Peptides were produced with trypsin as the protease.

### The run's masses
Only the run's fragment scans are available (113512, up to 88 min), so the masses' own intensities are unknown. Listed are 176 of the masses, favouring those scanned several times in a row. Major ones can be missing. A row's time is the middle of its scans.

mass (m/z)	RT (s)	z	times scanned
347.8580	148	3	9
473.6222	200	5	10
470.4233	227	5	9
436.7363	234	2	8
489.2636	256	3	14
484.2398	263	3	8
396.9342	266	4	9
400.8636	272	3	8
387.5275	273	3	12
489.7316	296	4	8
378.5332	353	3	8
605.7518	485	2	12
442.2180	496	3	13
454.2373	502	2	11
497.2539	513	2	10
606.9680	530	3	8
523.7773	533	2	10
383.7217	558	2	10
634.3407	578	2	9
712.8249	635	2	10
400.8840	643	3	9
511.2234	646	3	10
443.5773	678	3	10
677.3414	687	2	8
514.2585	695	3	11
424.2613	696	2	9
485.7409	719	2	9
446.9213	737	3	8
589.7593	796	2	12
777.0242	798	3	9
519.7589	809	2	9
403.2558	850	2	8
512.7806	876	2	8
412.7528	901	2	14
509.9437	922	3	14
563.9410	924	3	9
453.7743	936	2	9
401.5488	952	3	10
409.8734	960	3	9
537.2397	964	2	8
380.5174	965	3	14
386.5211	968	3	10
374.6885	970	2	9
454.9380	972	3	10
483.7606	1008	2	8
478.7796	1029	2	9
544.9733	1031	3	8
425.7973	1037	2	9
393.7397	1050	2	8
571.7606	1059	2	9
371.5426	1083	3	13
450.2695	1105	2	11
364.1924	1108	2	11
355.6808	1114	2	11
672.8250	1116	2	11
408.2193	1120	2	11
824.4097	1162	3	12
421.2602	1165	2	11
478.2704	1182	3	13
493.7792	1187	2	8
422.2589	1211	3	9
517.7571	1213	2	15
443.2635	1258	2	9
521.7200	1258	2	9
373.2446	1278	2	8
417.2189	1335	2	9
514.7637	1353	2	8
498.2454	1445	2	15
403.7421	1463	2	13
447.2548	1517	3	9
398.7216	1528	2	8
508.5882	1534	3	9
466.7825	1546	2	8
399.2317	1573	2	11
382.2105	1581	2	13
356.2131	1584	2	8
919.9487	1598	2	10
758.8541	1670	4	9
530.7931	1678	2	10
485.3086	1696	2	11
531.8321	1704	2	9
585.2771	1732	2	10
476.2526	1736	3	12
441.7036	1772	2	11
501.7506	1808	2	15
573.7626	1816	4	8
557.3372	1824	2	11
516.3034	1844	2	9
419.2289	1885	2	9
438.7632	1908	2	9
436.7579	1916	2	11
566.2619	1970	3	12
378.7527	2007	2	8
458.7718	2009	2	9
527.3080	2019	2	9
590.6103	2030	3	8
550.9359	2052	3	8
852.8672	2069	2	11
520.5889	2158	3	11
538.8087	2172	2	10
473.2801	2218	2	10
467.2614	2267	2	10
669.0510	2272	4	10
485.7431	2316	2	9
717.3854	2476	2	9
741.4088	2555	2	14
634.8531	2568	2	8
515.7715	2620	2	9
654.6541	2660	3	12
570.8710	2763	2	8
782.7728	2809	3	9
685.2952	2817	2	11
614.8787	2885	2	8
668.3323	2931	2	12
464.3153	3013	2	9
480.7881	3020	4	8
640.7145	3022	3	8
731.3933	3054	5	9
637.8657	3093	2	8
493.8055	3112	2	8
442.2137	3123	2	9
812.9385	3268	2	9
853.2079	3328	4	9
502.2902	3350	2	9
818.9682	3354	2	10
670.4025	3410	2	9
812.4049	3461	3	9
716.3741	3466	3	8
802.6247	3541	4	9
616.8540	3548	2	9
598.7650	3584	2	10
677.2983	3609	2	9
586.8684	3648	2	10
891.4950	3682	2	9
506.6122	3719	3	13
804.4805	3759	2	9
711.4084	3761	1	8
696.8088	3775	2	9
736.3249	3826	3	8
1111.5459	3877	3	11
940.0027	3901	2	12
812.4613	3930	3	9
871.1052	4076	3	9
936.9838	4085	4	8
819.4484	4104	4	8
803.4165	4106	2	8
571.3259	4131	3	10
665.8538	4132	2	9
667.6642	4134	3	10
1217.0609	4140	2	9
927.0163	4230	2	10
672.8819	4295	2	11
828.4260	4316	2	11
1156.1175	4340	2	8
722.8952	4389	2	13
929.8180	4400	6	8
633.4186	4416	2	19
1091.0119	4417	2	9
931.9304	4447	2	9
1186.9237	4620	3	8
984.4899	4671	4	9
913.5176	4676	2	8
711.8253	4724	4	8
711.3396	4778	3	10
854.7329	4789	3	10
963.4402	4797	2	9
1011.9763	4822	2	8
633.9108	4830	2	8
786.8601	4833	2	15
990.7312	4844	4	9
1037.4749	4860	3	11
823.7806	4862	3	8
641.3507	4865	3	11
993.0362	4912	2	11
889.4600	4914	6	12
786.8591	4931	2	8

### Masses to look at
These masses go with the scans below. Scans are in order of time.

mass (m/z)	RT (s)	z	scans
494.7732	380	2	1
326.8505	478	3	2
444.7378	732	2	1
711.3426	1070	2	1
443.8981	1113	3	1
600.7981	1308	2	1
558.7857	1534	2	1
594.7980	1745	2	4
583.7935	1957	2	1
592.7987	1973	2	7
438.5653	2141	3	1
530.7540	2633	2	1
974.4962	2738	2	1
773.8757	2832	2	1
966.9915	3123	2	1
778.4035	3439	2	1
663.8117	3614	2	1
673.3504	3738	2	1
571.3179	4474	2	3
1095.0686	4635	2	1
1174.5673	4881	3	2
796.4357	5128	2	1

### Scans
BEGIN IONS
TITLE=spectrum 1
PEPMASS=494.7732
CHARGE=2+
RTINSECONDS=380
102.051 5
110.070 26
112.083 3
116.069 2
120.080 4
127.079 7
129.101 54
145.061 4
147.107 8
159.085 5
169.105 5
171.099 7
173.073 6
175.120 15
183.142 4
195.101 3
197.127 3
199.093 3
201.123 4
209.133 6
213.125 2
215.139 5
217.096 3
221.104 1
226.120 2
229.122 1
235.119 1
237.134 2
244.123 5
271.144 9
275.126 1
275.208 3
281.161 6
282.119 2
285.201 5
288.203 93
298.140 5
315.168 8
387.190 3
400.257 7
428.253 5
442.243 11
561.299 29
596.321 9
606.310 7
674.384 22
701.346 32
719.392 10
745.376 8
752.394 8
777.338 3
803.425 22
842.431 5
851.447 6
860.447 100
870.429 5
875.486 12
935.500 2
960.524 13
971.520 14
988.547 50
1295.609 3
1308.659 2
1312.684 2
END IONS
Labelled peaks: y1 +R 175.120 | y2 +L 288.203 | y5 +SAD 561.299 | y6 +I 674.384 | y7 +E 803.425 | y8 +G 860.447 | b3 +KGE 315.168 | b4 +I 428.253 | b7 +SAD 701.346 | y4-NH3++ 229.122 | y8-H2O 842.431 | b3-NH3 298.140 | a4 400.257 | parent 988.547 | IS internal 201.123 | GEIS internal 387.190
Top candidate: KGEISADLR
ID confidence: near certain

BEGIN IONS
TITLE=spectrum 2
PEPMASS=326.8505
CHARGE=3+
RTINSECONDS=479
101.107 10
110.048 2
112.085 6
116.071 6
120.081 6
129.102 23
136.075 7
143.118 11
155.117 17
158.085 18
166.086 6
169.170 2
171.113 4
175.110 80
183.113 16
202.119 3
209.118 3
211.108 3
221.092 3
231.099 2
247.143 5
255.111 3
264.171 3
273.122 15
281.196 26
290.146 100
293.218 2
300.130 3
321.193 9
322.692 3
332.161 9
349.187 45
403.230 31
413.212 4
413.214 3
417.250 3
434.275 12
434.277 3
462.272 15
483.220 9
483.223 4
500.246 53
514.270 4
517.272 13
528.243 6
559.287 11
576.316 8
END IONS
Labelled peaks: y2 +DR 290.146 | y3 +I 403.230 | y3++ 202.119 | y4 +N 517.272 | b3 +KYG 349.187 | b4 +L 462.272 | b5 +N 576.316 | y2-NH3 273.122 | y4-NH3 500.246 | b3-NH3 332.161 | b5-NH3 559.287 | a1 101.107 | a2 264.171 | a3 321.193 | a4 434.277 | GL-CO internal 143.118 | GL internal 171.113 | YG internal 221.092 | Imm-Y 136.075
Top candidate: KYGLNIDR
ID confidence: near certain

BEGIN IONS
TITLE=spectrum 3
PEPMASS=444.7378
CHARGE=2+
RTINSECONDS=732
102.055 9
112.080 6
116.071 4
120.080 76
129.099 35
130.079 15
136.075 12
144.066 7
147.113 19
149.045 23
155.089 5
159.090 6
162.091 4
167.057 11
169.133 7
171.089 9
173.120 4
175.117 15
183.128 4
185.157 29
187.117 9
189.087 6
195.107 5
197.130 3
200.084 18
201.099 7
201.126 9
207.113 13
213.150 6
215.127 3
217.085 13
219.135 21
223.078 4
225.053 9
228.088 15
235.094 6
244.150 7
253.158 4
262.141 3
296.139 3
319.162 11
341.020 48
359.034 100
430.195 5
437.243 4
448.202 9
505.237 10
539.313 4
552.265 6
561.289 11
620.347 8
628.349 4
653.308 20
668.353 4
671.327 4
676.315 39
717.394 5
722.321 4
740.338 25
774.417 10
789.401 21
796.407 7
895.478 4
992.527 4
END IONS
Labelled peaks: y1 +K 147.113 | y2 +D 262.141 | y3 +G 319.162 | y4 +E 448.202 | y5 +I 561.289 | y6 +D 676.315 | y7 +L 789.401 | y4-H2O 430.195 | Imm-E 102.055
Top candidate: VLDIEGDK
ID confidence: very likely

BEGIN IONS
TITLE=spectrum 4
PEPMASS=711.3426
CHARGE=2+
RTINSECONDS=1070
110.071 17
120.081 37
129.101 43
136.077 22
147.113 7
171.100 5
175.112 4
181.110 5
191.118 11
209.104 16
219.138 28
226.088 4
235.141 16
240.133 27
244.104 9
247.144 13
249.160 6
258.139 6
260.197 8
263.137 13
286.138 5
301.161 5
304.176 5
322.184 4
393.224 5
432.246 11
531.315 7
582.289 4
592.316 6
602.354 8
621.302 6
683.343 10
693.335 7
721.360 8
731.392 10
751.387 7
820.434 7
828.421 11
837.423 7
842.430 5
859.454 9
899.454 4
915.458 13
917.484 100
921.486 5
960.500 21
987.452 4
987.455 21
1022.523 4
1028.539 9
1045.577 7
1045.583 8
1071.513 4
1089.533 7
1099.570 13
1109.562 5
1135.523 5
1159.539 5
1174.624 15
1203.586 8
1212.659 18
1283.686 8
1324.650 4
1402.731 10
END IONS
Labelled peaks: y1 +K 147.113 | y2 +L 260.197 | y4 +GD 432.246 | y5 +V 531.315 | y6 +A 602.354 | y7 +E 731.392 | y8 +Q 859.454 | y9 +T 960.500 | y10 +E 1089.533 | y11 +N 1203.586 | y1-H2O 129.101 | y8-NH3 842.430 | a2 191.118 | GDL internal 286.138 | Imm-F 120.081
Top candidate: FANETQEAVGDLK
ID confidence: very likely

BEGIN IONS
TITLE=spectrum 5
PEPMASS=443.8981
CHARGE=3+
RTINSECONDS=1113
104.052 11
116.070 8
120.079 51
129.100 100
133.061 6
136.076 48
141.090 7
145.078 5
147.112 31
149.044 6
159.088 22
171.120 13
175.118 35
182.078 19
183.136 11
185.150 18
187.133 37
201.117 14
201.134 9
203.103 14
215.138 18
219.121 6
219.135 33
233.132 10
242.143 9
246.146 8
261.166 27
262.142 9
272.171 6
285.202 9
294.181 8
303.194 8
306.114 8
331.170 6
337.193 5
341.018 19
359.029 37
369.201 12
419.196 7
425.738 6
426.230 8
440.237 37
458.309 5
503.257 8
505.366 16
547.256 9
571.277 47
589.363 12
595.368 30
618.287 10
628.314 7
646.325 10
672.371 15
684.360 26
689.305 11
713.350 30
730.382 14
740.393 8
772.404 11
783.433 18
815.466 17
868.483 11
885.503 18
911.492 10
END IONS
Labelled peaks: y1 +R 175.118 | y3 +GH 369.201 | y4 +A 440.237 | y5 +M 571.277 | y6 +L 684.360 | y7 +V 783.433 | y8 +Q 911.492 | b3 +SAM[+15.9949] 306.114 | b4 +I 419.196 | b5 +Q 547.256 | b6 +V 646.325 | b6-H2O 628.314 | Imm-M 104.052
Top candidate: SAM[+15.9949]IQVLMAGHR
ID confidence: near certain

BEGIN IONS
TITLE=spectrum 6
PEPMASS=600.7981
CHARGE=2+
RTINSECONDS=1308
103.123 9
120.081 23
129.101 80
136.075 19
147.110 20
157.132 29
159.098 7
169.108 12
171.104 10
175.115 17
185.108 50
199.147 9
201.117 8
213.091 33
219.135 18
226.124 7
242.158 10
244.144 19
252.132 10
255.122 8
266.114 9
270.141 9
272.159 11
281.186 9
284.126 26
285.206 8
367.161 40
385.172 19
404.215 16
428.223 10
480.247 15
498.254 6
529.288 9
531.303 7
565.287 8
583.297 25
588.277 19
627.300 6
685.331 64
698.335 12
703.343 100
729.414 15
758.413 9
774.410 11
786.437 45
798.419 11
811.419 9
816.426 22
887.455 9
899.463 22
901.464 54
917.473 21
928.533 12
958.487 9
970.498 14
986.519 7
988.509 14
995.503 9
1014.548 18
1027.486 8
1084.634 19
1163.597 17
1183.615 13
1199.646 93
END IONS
Labelled peaks: y1 +K 147.110 | y4 +GAE 404.215 | y6 +P[+15.9949]W 703.343 | y7 +L 816.426 | y8 +T 917.473 | y9 +A 988.509 | b3 +DPA 284.126 | b4 +T 385.172 | b5 +L 498.254 | y1-H2O 129.101 | y6-H2O 685.331 | y7-H2O 798.419 | y8-H2O 899.463 | y9-H2O 970.498 | b3-H2O 266.114 | b4-H2O 367.161 | b5-H2O 480.247
Top candidate: DPATLP[+15.9949]WGAEK
ID confidence: toss-up
Runners-up: DPATLPW[+15.9949]GAEK, long shot

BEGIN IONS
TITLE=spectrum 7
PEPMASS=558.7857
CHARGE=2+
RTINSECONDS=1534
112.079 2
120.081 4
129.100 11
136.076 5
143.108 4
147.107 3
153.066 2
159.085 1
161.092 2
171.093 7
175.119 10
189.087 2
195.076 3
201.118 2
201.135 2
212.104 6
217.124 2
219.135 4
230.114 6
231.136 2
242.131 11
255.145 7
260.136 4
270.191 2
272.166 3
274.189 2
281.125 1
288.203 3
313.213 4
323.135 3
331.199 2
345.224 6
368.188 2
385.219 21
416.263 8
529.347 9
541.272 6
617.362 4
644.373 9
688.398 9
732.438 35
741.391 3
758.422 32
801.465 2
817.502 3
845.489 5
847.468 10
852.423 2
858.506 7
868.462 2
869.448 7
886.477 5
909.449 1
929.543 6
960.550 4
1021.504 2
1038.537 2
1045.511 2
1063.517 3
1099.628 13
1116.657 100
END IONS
Labelled peaks: y1 +R 175.119 | y2 +L 288.203 | y3 +G 345.224 | y4 +A 416.263 | y5 +L 529.347 | y6 +D 644.373 | y7 +N 758.422 | y8 +Q 886.477 | y2-H2O 270.191 | y7-NH3 741.391 | y8-H2O 868.462 | y8-NH3 869.448
Top candidate: [+42.0106]-STQNDLAGLR
ID confidence: near certain

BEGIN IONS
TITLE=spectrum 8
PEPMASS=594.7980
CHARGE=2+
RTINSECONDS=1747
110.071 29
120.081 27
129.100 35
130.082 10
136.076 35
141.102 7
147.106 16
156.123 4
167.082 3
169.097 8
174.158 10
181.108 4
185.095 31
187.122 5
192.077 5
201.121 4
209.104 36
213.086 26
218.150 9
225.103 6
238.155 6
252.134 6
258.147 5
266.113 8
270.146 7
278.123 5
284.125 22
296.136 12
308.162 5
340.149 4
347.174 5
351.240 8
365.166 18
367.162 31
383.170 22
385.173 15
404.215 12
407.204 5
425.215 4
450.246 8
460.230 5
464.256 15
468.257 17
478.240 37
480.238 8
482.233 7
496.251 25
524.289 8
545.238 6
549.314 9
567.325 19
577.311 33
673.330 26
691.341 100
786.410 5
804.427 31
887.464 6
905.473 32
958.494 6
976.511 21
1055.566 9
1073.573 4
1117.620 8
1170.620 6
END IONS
Labelled peaks: y4 404.215 | y6 +PW[+3.9949] 691.341 | y7 +L 804.427 | y8 +T 905.473 | y9 +A 976.511 | y10 +P 1073.573 | b2 +DP 213.086 | b3 +A 284.125 | b4 +T 385.173 | y2-H2O 258.147 | y6-H2O 673.330 | y7-H2O 786.410 | y8-H2O 887.464 | y9-H2O 958.494 | b3-H2O 266.113 | b4-H2O 367.162 | a2 185.095 | PA-CO internal 141.102 | PA internal 169.097 | PAT-H2O internal 252.134 | PAT internal 270.146 | PW[+3.9949]GAE internal 545.238
Top candidate: DPATLPW[+3.9949]GAEK
ID confidence: very likely

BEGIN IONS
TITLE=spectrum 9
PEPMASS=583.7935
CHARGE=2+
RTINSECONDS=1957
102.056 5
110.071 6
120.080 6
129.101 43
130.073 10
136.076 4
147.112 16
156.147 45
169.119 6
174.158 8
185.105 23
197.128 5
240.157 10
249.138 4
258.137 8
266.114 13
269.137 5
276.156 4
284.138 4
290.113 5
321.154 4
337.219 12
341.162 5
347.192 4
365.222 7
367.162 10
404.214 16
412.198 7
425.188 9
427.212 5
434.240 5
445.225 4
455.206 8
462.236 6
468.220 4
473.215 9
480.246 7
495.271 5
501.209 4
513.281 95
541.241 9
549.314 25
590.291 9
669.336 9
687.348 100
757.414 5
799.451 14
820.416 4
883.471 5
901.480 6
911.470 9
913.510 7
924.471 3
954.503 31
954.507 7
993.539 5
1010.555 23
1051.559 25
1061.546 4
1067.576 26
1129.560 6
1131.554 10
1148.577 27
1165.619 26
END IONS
Labelled peaks: y1 +K 147.112 | y2 +E 276.156 | y3 +A 347.192 | y4 +G 404.214 | y5 +W 590.291 | y6 +P 687.348 | y8 +TL 901.480 | b3 +D[-18.0106]PA 266.114 | b4 +T 367.162 | b5 +L 480.246 | y1-H2O 129.101 | y6-H2O 669.336 | y8-H2O 883.471 | y9-H2O 954.503 | y10-H2O 1051.559 | b5-H2O 462.236 | PWG internal 341.162 | PWGA internal 412.198 | PWGAE internal 541.241 | Imm-E 102.056
Top candidate: D[-18.0106]PATLPWGAEK
ID confidence: toss-up
Runners-up: DPAT[-18.0106]LPWGAEK, long shot

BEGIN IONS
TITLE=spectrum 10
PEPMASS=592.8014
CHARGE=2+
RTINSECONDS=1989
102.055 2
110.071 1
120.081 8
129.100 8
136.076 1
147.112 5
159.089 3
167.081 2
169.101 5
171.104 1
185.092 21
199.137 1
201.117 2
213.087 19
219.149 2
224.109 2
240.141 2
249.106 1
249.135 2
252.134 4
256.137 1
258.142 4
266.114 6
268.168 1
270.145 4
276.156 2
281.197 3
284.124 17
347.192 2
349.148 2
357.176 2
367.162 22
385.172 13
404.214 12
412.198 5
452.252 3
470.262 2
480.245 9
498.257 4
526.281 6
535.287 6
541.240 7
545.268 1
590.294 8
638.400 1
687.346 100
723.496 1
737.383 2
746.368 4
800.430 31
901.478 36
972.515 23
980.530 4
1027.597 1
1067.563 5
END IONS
Relative to scan 8, the neutral mass is about 3.99 Da lighter. The peaks in common include that scan's b2, b3, b4 and y4. Moved by the same mass: that scan's y6 to 687.346, y7 to 800.430, y8 to 901.478, y9 to 972.515.
Labelled peaks: y1 +K 147.112 | y2 +E 276.156 | y3 +A 347.192 | y4 +G 404.214 | y5 +W 590.294 | y6 +P 687.346 | y7 +L 800.430 | y8 +T 901.478 | y9 +A 972.515 | y10++ +P 535.287 | b2 +DP 213.087 | b3 +A 284.124 | b4 +T 385.172 | b5 +L 498.257 | y2-H2O 258.142 | y10-H2O++ 526.281 | b3-H2O 266.114 | b4-H2O 367.162 | b5-H2O 480.245 | a2 185.092 | a4 357.176 | a5 470.262 | PAT-H2O internal 252.134 | PAT internal 270.145 | PWGA internal 412.198 | PWGAE internal 541.240 | Imm-E 102.055 | Imm-W 159.089
Top candidate: DPATLPWGAEK
ID confidence: near certain

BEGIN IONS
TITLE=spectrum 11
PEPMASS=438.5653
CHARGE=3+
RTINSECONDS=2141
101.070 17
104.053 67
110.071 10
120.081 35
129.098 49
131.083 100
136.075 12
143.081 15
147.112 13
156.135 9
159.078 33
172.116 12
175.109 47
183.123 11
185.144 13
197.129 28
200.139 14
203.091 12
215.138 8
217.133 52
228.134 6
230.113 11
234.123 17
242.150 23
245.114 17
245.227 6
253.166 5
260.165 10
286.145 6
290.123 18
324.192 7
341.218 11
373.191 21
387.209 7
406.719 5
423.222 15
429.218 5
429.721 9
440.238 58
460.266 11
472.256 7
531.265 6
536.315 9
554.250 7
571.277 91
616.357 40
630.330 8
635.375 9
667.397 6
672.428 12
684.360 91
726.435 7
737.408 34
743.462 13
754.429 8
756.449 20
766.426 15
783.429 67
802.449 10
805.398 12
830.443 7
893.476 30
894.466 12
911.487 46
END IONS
Relative to scan 5, the neutral mass is about 16.00 Da lighter. Shared peaks include scan 5's y4, y5, y6, y7 and y8. Moved by the same mass: that scan's b3 to 290.123, b5 to 531.265, b6 to 630.330.
Labelled peaks: y4 440.238 | y5 +M 571.277 | y5++ 286.145 | y6 +L 684.360 | y7 +V 783.429 | y8 +Q 911.487 | b2 +SA 159.078 | b3 +M 290.123 | b5 +IQ 531.265 | b6 +V 630.330 | y5-NH3 554.250 | y8-NH3 894.466 | a2 131.083 | QV-CO internal 200.139 | QV internal 228.134 | IQ internal 242.150 | IQV internal 341.218 | MIQ internal 373.191 | MIQV internal 472.256 | Imm-Q 101.070 | Imm-M 104.053 | Imm-H 110.071
Top candidate: SAMIQVLMAGHR
ID confidence: near certain

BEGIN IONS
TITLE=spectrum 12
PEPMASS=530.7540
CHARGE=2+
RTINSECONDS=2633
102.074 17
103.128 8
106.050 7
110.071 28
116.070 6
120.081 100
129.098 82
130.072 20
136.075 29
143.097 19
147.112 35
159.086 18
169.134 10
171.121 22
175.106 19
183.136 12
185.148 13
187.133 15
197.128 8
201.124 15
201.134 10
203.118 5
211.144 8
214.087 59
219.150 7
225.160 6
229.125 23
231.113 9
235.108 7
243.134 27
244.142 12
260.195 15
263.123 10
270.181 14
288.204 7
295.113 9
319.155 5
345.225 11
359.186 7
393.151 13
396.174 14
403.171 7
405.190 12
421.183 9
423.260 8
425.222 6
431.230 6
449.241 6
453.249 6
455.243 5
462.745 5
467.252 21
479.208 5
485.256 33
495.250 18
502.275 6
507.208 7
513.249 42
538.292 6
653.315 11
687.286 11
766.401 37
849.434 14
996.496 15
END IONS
Labelled peaks: y1 +K 147.112 | y2 +L 260.195 | y3 +Y 423.260 | y4 +D 538.292 | y5 +D 653.315 | y6 +I 766.401 | b2 +FM[+15.9949] 295.113 | y7-CH4SO 849.434 | b2-CH4SO 231.113 | IDDY internal 507.208 | Imm-F 120.081 | Imm-Y 136.075
Top candidate: FM[+15.9949]IDDYLK
ID confidence: near certain

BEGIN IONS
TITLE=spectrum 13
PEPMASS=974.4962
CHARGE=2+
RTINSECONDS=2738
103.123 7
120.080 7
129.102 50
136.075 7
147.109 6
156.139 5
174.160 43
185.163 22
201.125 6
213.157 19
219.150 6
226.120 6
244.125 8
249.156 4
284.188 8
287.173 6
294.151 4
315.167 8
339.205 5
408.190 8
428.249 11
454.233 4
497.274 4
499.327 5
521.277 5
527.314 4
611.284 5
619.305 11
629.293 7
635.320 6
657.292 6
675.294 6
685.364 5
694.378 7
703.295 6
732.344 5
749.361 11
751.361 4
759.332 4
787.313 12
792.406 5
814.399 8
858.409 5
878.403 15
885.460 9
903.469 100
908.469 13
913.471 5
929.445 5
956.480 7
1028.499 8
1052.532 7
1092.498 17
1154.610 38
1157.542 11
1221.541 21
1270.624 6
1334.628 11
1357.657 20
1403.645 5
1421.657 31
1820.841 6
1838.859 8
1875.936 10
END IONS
Labelled peaks: y2 +M[+15.9949]K 294.151 | y3 +N 408.190 | y4 +L 521.277 | y5 +N 635.320 | y6 +N 749.361 | y7 +E 878.403 | y9 +DV 1092.498 | y10 +E 1221.541 | y10++ 611.284 | y11 +L 1334.628 | y12 +S 1421.657 | b2 +LV 213.157 | b5 +ASG 428.249 | b6 +V 527.314 | y1-H2O 129.102 | y6-CH4SO 685.364 | y6-NH3 732.344 | y8-CH4SO 913.471 | y9-CH4SO 1028.499 | y10-CH4SO 1157.542 | y11-CH4SO 1270.624 | y12-CH4SO 1357.657 | y12-H2O 1403.645 | a2 185.163 | a6 499.327 | VASG internal 315.167
Top candidate: LVASGVSLEDVENNLNM[+15.9949]K
ID confidence: very likely

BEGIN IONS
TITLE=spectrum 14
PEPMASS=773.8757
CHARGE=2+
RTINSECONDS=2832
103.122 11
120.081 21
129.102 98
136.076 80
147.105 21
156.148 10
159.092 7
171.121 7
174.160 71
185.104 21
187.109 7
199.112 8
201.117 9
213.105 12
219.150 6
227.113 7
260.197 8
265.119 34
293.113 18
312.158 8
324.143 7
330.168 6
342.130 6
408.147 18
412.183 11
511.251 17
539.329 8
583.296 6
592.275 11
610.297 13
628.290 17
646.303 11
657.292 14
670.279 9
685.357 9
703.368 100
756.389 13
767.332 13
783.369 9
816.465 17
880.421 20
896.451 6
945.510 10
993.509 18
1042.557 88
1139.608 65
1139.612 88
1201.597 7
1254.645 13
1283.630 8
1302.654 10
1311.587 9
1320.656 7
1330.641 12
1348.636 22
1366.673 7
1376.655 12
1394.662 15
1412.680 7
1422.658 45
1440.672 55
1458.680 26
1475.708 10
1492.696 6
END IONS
Labelled peaks: y2 +IK 260.197 | y6 816.465 | y7 +E 945.510 | y8 +P 1042.557 | y9 +P 1139.608 | y10 +D 1254.645 | b2 +YE 293.113 | b3 +D 408.147 | y1-H2O 129.102 | y11-NH3 1366.673 | a2 265.119 | EDP internal 342.130 | PEWQEI internal 783.369 | Imm-Y 136.076 | Imm-W 159.092
Top candidate: YEDPPEWQEIIK
ID confidence: near certain

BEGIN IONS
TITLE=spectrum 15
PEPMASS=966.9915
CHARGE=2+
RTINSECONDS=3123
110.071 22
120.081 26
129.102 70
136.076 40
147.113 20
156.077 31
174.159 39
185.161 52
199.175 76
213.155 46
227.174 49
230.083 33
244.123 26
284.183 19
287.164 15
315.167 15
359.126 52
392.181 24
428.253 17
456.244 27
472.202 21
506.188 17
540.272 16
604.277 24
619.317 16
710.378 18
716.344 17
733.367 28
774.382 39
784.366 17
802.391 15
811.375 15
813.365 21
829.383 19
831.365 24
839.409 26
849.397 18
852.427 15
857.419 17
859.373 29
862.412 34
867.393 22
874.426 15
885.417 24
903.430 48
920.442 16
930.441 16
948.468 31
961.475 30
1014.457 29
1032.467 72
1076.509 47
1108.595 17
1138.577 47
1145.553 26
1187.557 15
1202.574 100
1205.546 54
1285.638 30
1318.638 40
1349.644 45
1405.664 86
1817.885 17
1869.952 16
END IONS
Labelled peaks: y1 +K 147.113 | y5 619.317 | y6 +N 733.367 | y7 +E 862.412 | y8 +V 961.475 | y9 +D 1076.509 | y10 +E 1205.546 | y11 +L 1318.638 | y12 +S 1405.664 | b5 428.253 | y1-H2O 129.102 | y6-NH3 716.344 | y10-H2O 1187.557 | VASG internal 315.167
Top candidate: LVASGVSLEDVENNLNMK at M+1
ID confidence: near certain

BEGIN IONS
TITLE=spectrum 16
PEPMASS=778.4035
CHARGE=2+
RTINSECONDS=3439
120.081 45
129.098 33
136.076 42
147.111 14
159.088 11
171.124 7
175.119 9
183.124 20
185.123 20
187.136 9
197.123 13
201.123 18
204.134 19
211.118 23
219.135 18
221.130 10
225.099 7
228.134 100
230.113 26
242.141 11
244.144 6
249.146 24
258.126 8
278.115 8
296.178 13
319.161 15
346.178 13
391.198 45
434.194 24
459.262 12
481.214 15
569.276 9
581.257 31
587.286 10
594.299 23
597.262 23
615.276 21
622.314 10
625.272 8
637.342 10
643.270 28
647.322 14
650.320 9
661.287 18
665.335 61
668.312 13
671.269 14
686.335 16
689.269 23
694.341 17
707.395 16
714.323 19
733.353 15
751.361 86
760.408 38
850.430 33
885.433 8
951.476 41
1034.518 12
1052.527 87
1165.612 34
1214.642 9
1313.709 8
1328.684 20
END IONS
Labelled peaks: y1 +K 147.111 | y2 +G 204.134 | y3 +D 319.161 | y4 +D 434.194 | y5 +F 581.257 | y6 +L 694.341 | y7 +G 751.361 | y8 +V 850.430 | y9 +T 951.476 | y10 +T 1052.527 | y11 +L 1165.612 | y12 +Y 1328.684 | b2 +LN 228.134 | b3 +Y 391.198 | y7-H2O 733.353 | y10-H2O 1034.518 | TV internal 201.123 | NY internal 278.115 | Imm-F 120.081 | Imm-Y 136.076
Top candidate: LNYLTTVGLFDDGK
ID confidence: near certain

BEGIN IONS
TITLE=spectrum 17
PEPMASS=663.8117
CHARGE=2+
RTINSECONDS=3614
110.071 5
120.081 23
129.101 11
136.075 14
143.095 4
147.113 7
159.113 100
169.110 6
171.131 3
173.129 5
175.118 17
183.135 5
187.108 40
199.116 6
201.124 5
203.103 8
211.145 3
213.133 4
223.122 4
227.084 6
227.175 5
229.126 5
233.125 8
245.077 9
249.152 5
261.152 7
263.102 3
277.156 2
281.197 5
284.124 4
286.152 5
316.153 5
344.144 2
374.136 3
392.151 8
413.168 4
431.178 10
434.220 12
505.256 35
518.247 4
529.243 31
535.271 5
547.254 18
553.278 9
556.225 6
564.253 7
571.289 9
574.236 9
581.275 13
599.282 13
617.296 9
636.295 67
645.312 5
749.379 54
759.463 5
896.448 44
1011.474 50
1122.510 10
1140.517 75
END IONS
Labelled peaks: y1 +R 175.118 | y3 +MQ 434.220 | y4 +A 505.256 | y5 +M 636.295 | y6 +L 749.379 | y7 +F 896.448 | y8 +D 1011.474 | y9 +E 1140.517 | b2 +SV 187.108 | b3 +E 316.153 | b4 +D 431.178 | y2-NH3 286.152 | y9-H2O 1122.510 | b4-H2O 413.168 | a2 159.113 | ED internal 245.077 | DF internal 263.102 | VED internal 344.144 | Imm-F 120.081
Top candidate: SVEDFLMAMQR
ID confidence: near certain

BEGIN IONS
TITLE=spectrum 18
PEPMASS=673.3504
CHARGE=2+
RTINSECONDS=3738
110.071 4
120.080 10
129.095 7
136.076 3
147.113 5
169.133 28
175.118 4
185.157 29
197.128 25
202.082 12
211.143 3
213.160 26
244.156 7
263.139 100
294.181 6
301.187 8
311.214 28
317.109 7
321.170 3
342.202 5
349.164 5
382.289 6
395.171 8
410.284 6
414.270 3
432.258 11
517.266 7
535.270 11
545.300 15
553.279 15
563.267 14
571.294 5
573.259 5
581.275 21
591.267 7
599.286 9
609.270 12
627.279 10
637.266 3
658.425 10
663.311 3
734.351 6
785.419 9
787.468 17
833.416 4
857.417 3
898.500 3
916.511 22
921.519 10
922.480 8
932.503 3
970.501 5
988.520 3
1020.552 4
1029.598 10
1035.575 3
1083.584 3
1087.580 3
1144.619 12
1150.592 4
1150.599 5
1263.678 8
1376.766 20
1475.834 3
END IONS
Labelled peaks: y1 +R 175.118 | y4 +GSI 432.258 | y6 +LL 658.425 | y7 +E 787.468 | y8 +E 916.511 | y9 +L 1029.598 | y10 +D 1144.619 | b2 +NS 202.082 | b3 +D 317.109 | y8-H2O 898.500
Top candidate: NSDLEELLGSIR
ID confidence: near certain

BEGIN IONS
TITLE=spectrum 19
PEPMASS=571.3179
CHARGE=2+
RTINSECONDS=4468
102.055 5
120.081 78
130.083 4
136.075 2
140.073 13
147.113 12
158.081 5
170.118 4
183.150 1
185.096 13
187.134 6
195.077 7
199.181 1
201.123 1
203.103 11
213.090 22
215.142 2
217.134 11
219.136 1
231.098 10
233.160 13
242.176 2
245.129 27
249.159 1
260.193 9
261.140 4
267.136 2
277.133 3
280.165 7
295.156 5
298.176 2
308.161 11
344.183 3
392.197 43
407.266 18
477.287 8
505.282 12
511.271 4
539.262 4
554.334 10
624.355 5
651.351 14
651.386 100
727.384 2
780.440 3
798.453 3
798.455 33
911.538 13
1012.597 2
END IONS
Labelled peaks: y1 +K 147.113 | y2 +L 260.193 | y3 +F 407.266 | y4 +F 554.334 | y5 +P 651.386 | y6 +F 798.455 | y7 +L 911.538 | y8 +T 1012.597 | b2 +ET 231.098 | b3 +L 344.183 | b2-H2O 213.090 | a1 102.055 | a2 203.103 | FP-CO internal 217.134 | FP internal 245.129 | FPF internal 392.197 | LFPF internal 505.282 | FPFF internal 539.262 | Imm-F 120.081
Top candidate: ETLFPFFLK
ID confidence: near certain

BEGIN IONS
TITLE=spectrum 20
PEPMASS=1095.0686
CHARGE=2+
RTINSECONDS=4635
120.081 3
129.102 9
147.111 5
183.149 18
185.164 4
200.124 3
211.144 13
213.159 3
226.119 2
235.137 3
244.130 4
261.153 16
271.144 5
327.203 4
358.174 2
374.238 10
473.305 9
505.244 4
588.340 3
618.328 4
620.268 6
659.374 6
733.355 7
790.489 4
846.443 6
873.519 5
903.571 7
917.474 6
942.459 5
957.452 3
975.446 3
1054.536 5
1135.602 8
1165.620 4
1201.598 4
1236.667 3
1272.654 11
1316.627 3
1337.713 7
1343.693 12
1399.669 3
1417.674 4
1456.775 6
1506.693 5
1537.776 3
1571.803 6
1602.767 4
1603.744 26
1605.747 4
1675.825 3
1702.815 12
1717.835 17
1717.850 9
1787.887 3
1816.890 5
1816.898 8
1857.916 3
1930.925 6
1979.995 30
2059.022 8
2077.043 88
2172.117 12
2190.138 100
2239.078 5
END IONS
Labelled peaks: y1 +K 147.111 | y2 +N 261.153 | y3 +L 374.238 | y4 +V 473.305 | y5 +D 588.340 | y6 +A 659.374 | y10 1135.602 | y11 +H 1272.654 | y12 +A 1343.693 | y13 +I 1456.775 | y14 +D 1571.803 | b2 +LP 211.144 | b5 +PYF 618.328 | b6 +D 733.355 | b7 +I 846.443 | b8 +A 917.474 | b9 +H 1054.536 | b10 +F 1201.598 | b11 +D 1316.627 | b12 +T 1417.674 | y1-H2O 129.102 | y2-NH3 244.130 | y18-NH3 2059.022 | b12-H2O 1399.669 | a2 183.149 | VLN internal 327.203 | PPY internal 358.174 | PPYF internal 505.244 | PPYFD internal 620.268 | Imm-F 120.081
Top candidate: LPPYFDIAHFDTIADVLNK
ID confidence: near certain

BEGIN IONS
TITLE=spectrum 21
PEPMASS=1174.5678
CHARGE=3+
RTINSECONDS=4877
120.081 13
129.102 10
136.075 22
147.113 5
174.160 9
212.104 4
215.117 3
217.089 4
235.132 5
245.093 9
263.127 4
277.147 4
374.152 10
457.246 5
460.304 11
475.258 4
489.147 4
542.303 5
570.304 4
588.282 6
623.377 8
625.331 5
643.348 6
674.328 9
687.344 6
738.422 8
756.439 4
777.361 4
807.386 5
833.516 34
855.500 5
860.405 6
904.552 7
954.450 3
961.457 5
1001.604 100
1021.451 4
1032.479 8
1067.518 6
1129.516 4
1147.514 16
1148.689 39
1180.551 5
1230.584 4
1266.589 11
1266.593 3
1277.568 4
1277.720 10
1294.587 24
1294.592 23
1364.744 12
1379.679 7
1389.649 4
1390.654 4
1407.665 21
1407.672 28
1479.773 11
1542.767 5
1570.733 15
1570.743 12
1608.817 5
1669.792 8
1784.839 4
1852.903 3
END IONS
Labelled peaks: y1 +K 147.113 | y5 623.377 | y7 +PL 833.516 | y8 +A 904.552 | y9 +P 1001.604 | y11 +EF 1277.720 | y12 +S 1364.744 | y13 +D 1479.773 | y14 +E 1608.817 | y16 +DE 1852.903 | y26++ 1542.767 | b2 +NP 212.104 | b6 674.328 | b7 +W 860.405 | b8 +T 961.457 | b9 +A 1032.479 | b10 +D 1147.514 | b11 +F 1294.587 | b12 +L 1407.672 | b13 +Y 1570.733 | b14 +V 1669.792 | b15 +D 1784.839 | y1-H2O 129.102 | b10-H2O 1129.516 | b11-NH3 1277.568 | b12-H2O 1389.649 | b12-NH3 1390.654 | b13-NH3++ 777.361 | a11 1266.593 | a12 1379.679 | PLYT internal 475.258 | DEED internal 489.147 | PAPLYT internal 643.348 | Imm-F 120.081 | Imm-Y 136.075
Top candidate: NPEPHVWTADFLYVDEEDSEFPAPLYTIVK
ID confidence: near certain

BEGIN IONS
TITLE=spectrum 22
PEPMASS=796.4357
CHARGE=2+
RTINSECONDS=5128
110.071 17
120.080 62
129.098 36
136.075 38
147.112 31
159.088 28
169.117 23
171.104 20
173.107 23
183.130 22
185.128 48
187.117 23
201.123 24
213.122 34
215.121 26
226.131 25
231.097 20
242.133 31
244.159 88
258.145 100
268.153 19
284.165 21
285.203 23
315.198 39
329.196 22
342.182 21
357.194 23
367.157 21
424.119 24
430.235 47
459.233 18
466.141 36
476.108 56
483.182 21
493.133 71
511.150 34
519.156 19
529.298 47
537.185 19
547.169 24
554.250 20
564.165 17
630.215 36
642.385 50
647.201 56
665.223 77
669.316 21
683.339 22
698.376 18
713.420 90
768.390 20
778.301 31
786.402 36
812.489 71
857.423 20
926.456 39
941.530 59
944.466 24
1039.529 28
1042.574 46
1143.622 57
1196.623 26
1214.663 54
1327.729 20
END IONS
Labelled peaks: none made
Top candidate: no reliable match

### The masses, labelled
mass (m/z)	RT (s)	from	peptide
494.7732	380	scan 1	KGEISADLR
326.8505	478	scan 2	KYGLNIDR
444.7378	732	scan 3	VLDIEGDK
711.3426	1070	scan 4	FANETQEAVGDLK
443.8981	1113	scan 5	SAM[+15.9949]IQVLMAGHR
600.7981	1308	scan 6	DPATLP[+15.9949]WGAEK (only a guess)
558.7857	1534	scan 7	[+42.0106]-STQNDLAGLR
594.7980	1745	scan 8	DPATLPW[+3.9949]GAEK
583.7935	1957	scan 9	D[-18.0106]PATLPWGAEK (only a guess)
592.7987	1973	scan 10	DPATLPWGAEK
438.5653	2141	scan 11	SAMIQVLMAGHR
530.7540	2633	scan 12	FM[+15.9949]IDDYLK
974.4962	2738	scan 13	LVASGVSLEDVENNLNM[+15.9949]K
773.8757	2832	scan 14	YEDPPEWQEIIK
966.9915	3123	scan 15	LVASGVSLEDVENNLNMK at M+1
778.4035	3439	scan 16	LNYLTTVGLFDDGK
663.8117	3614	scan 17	SVEDFLMAMQR
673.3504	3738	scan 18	NSDLEELLGSIR
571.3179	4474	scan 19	ETLFPFFLK
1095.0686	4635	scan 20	LPPYFDIAHFDTIADVLNK
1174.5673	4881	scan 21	NPEPHVWTADFLYVDEEDSEFPAPLYTIVK
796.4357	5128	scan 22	unknown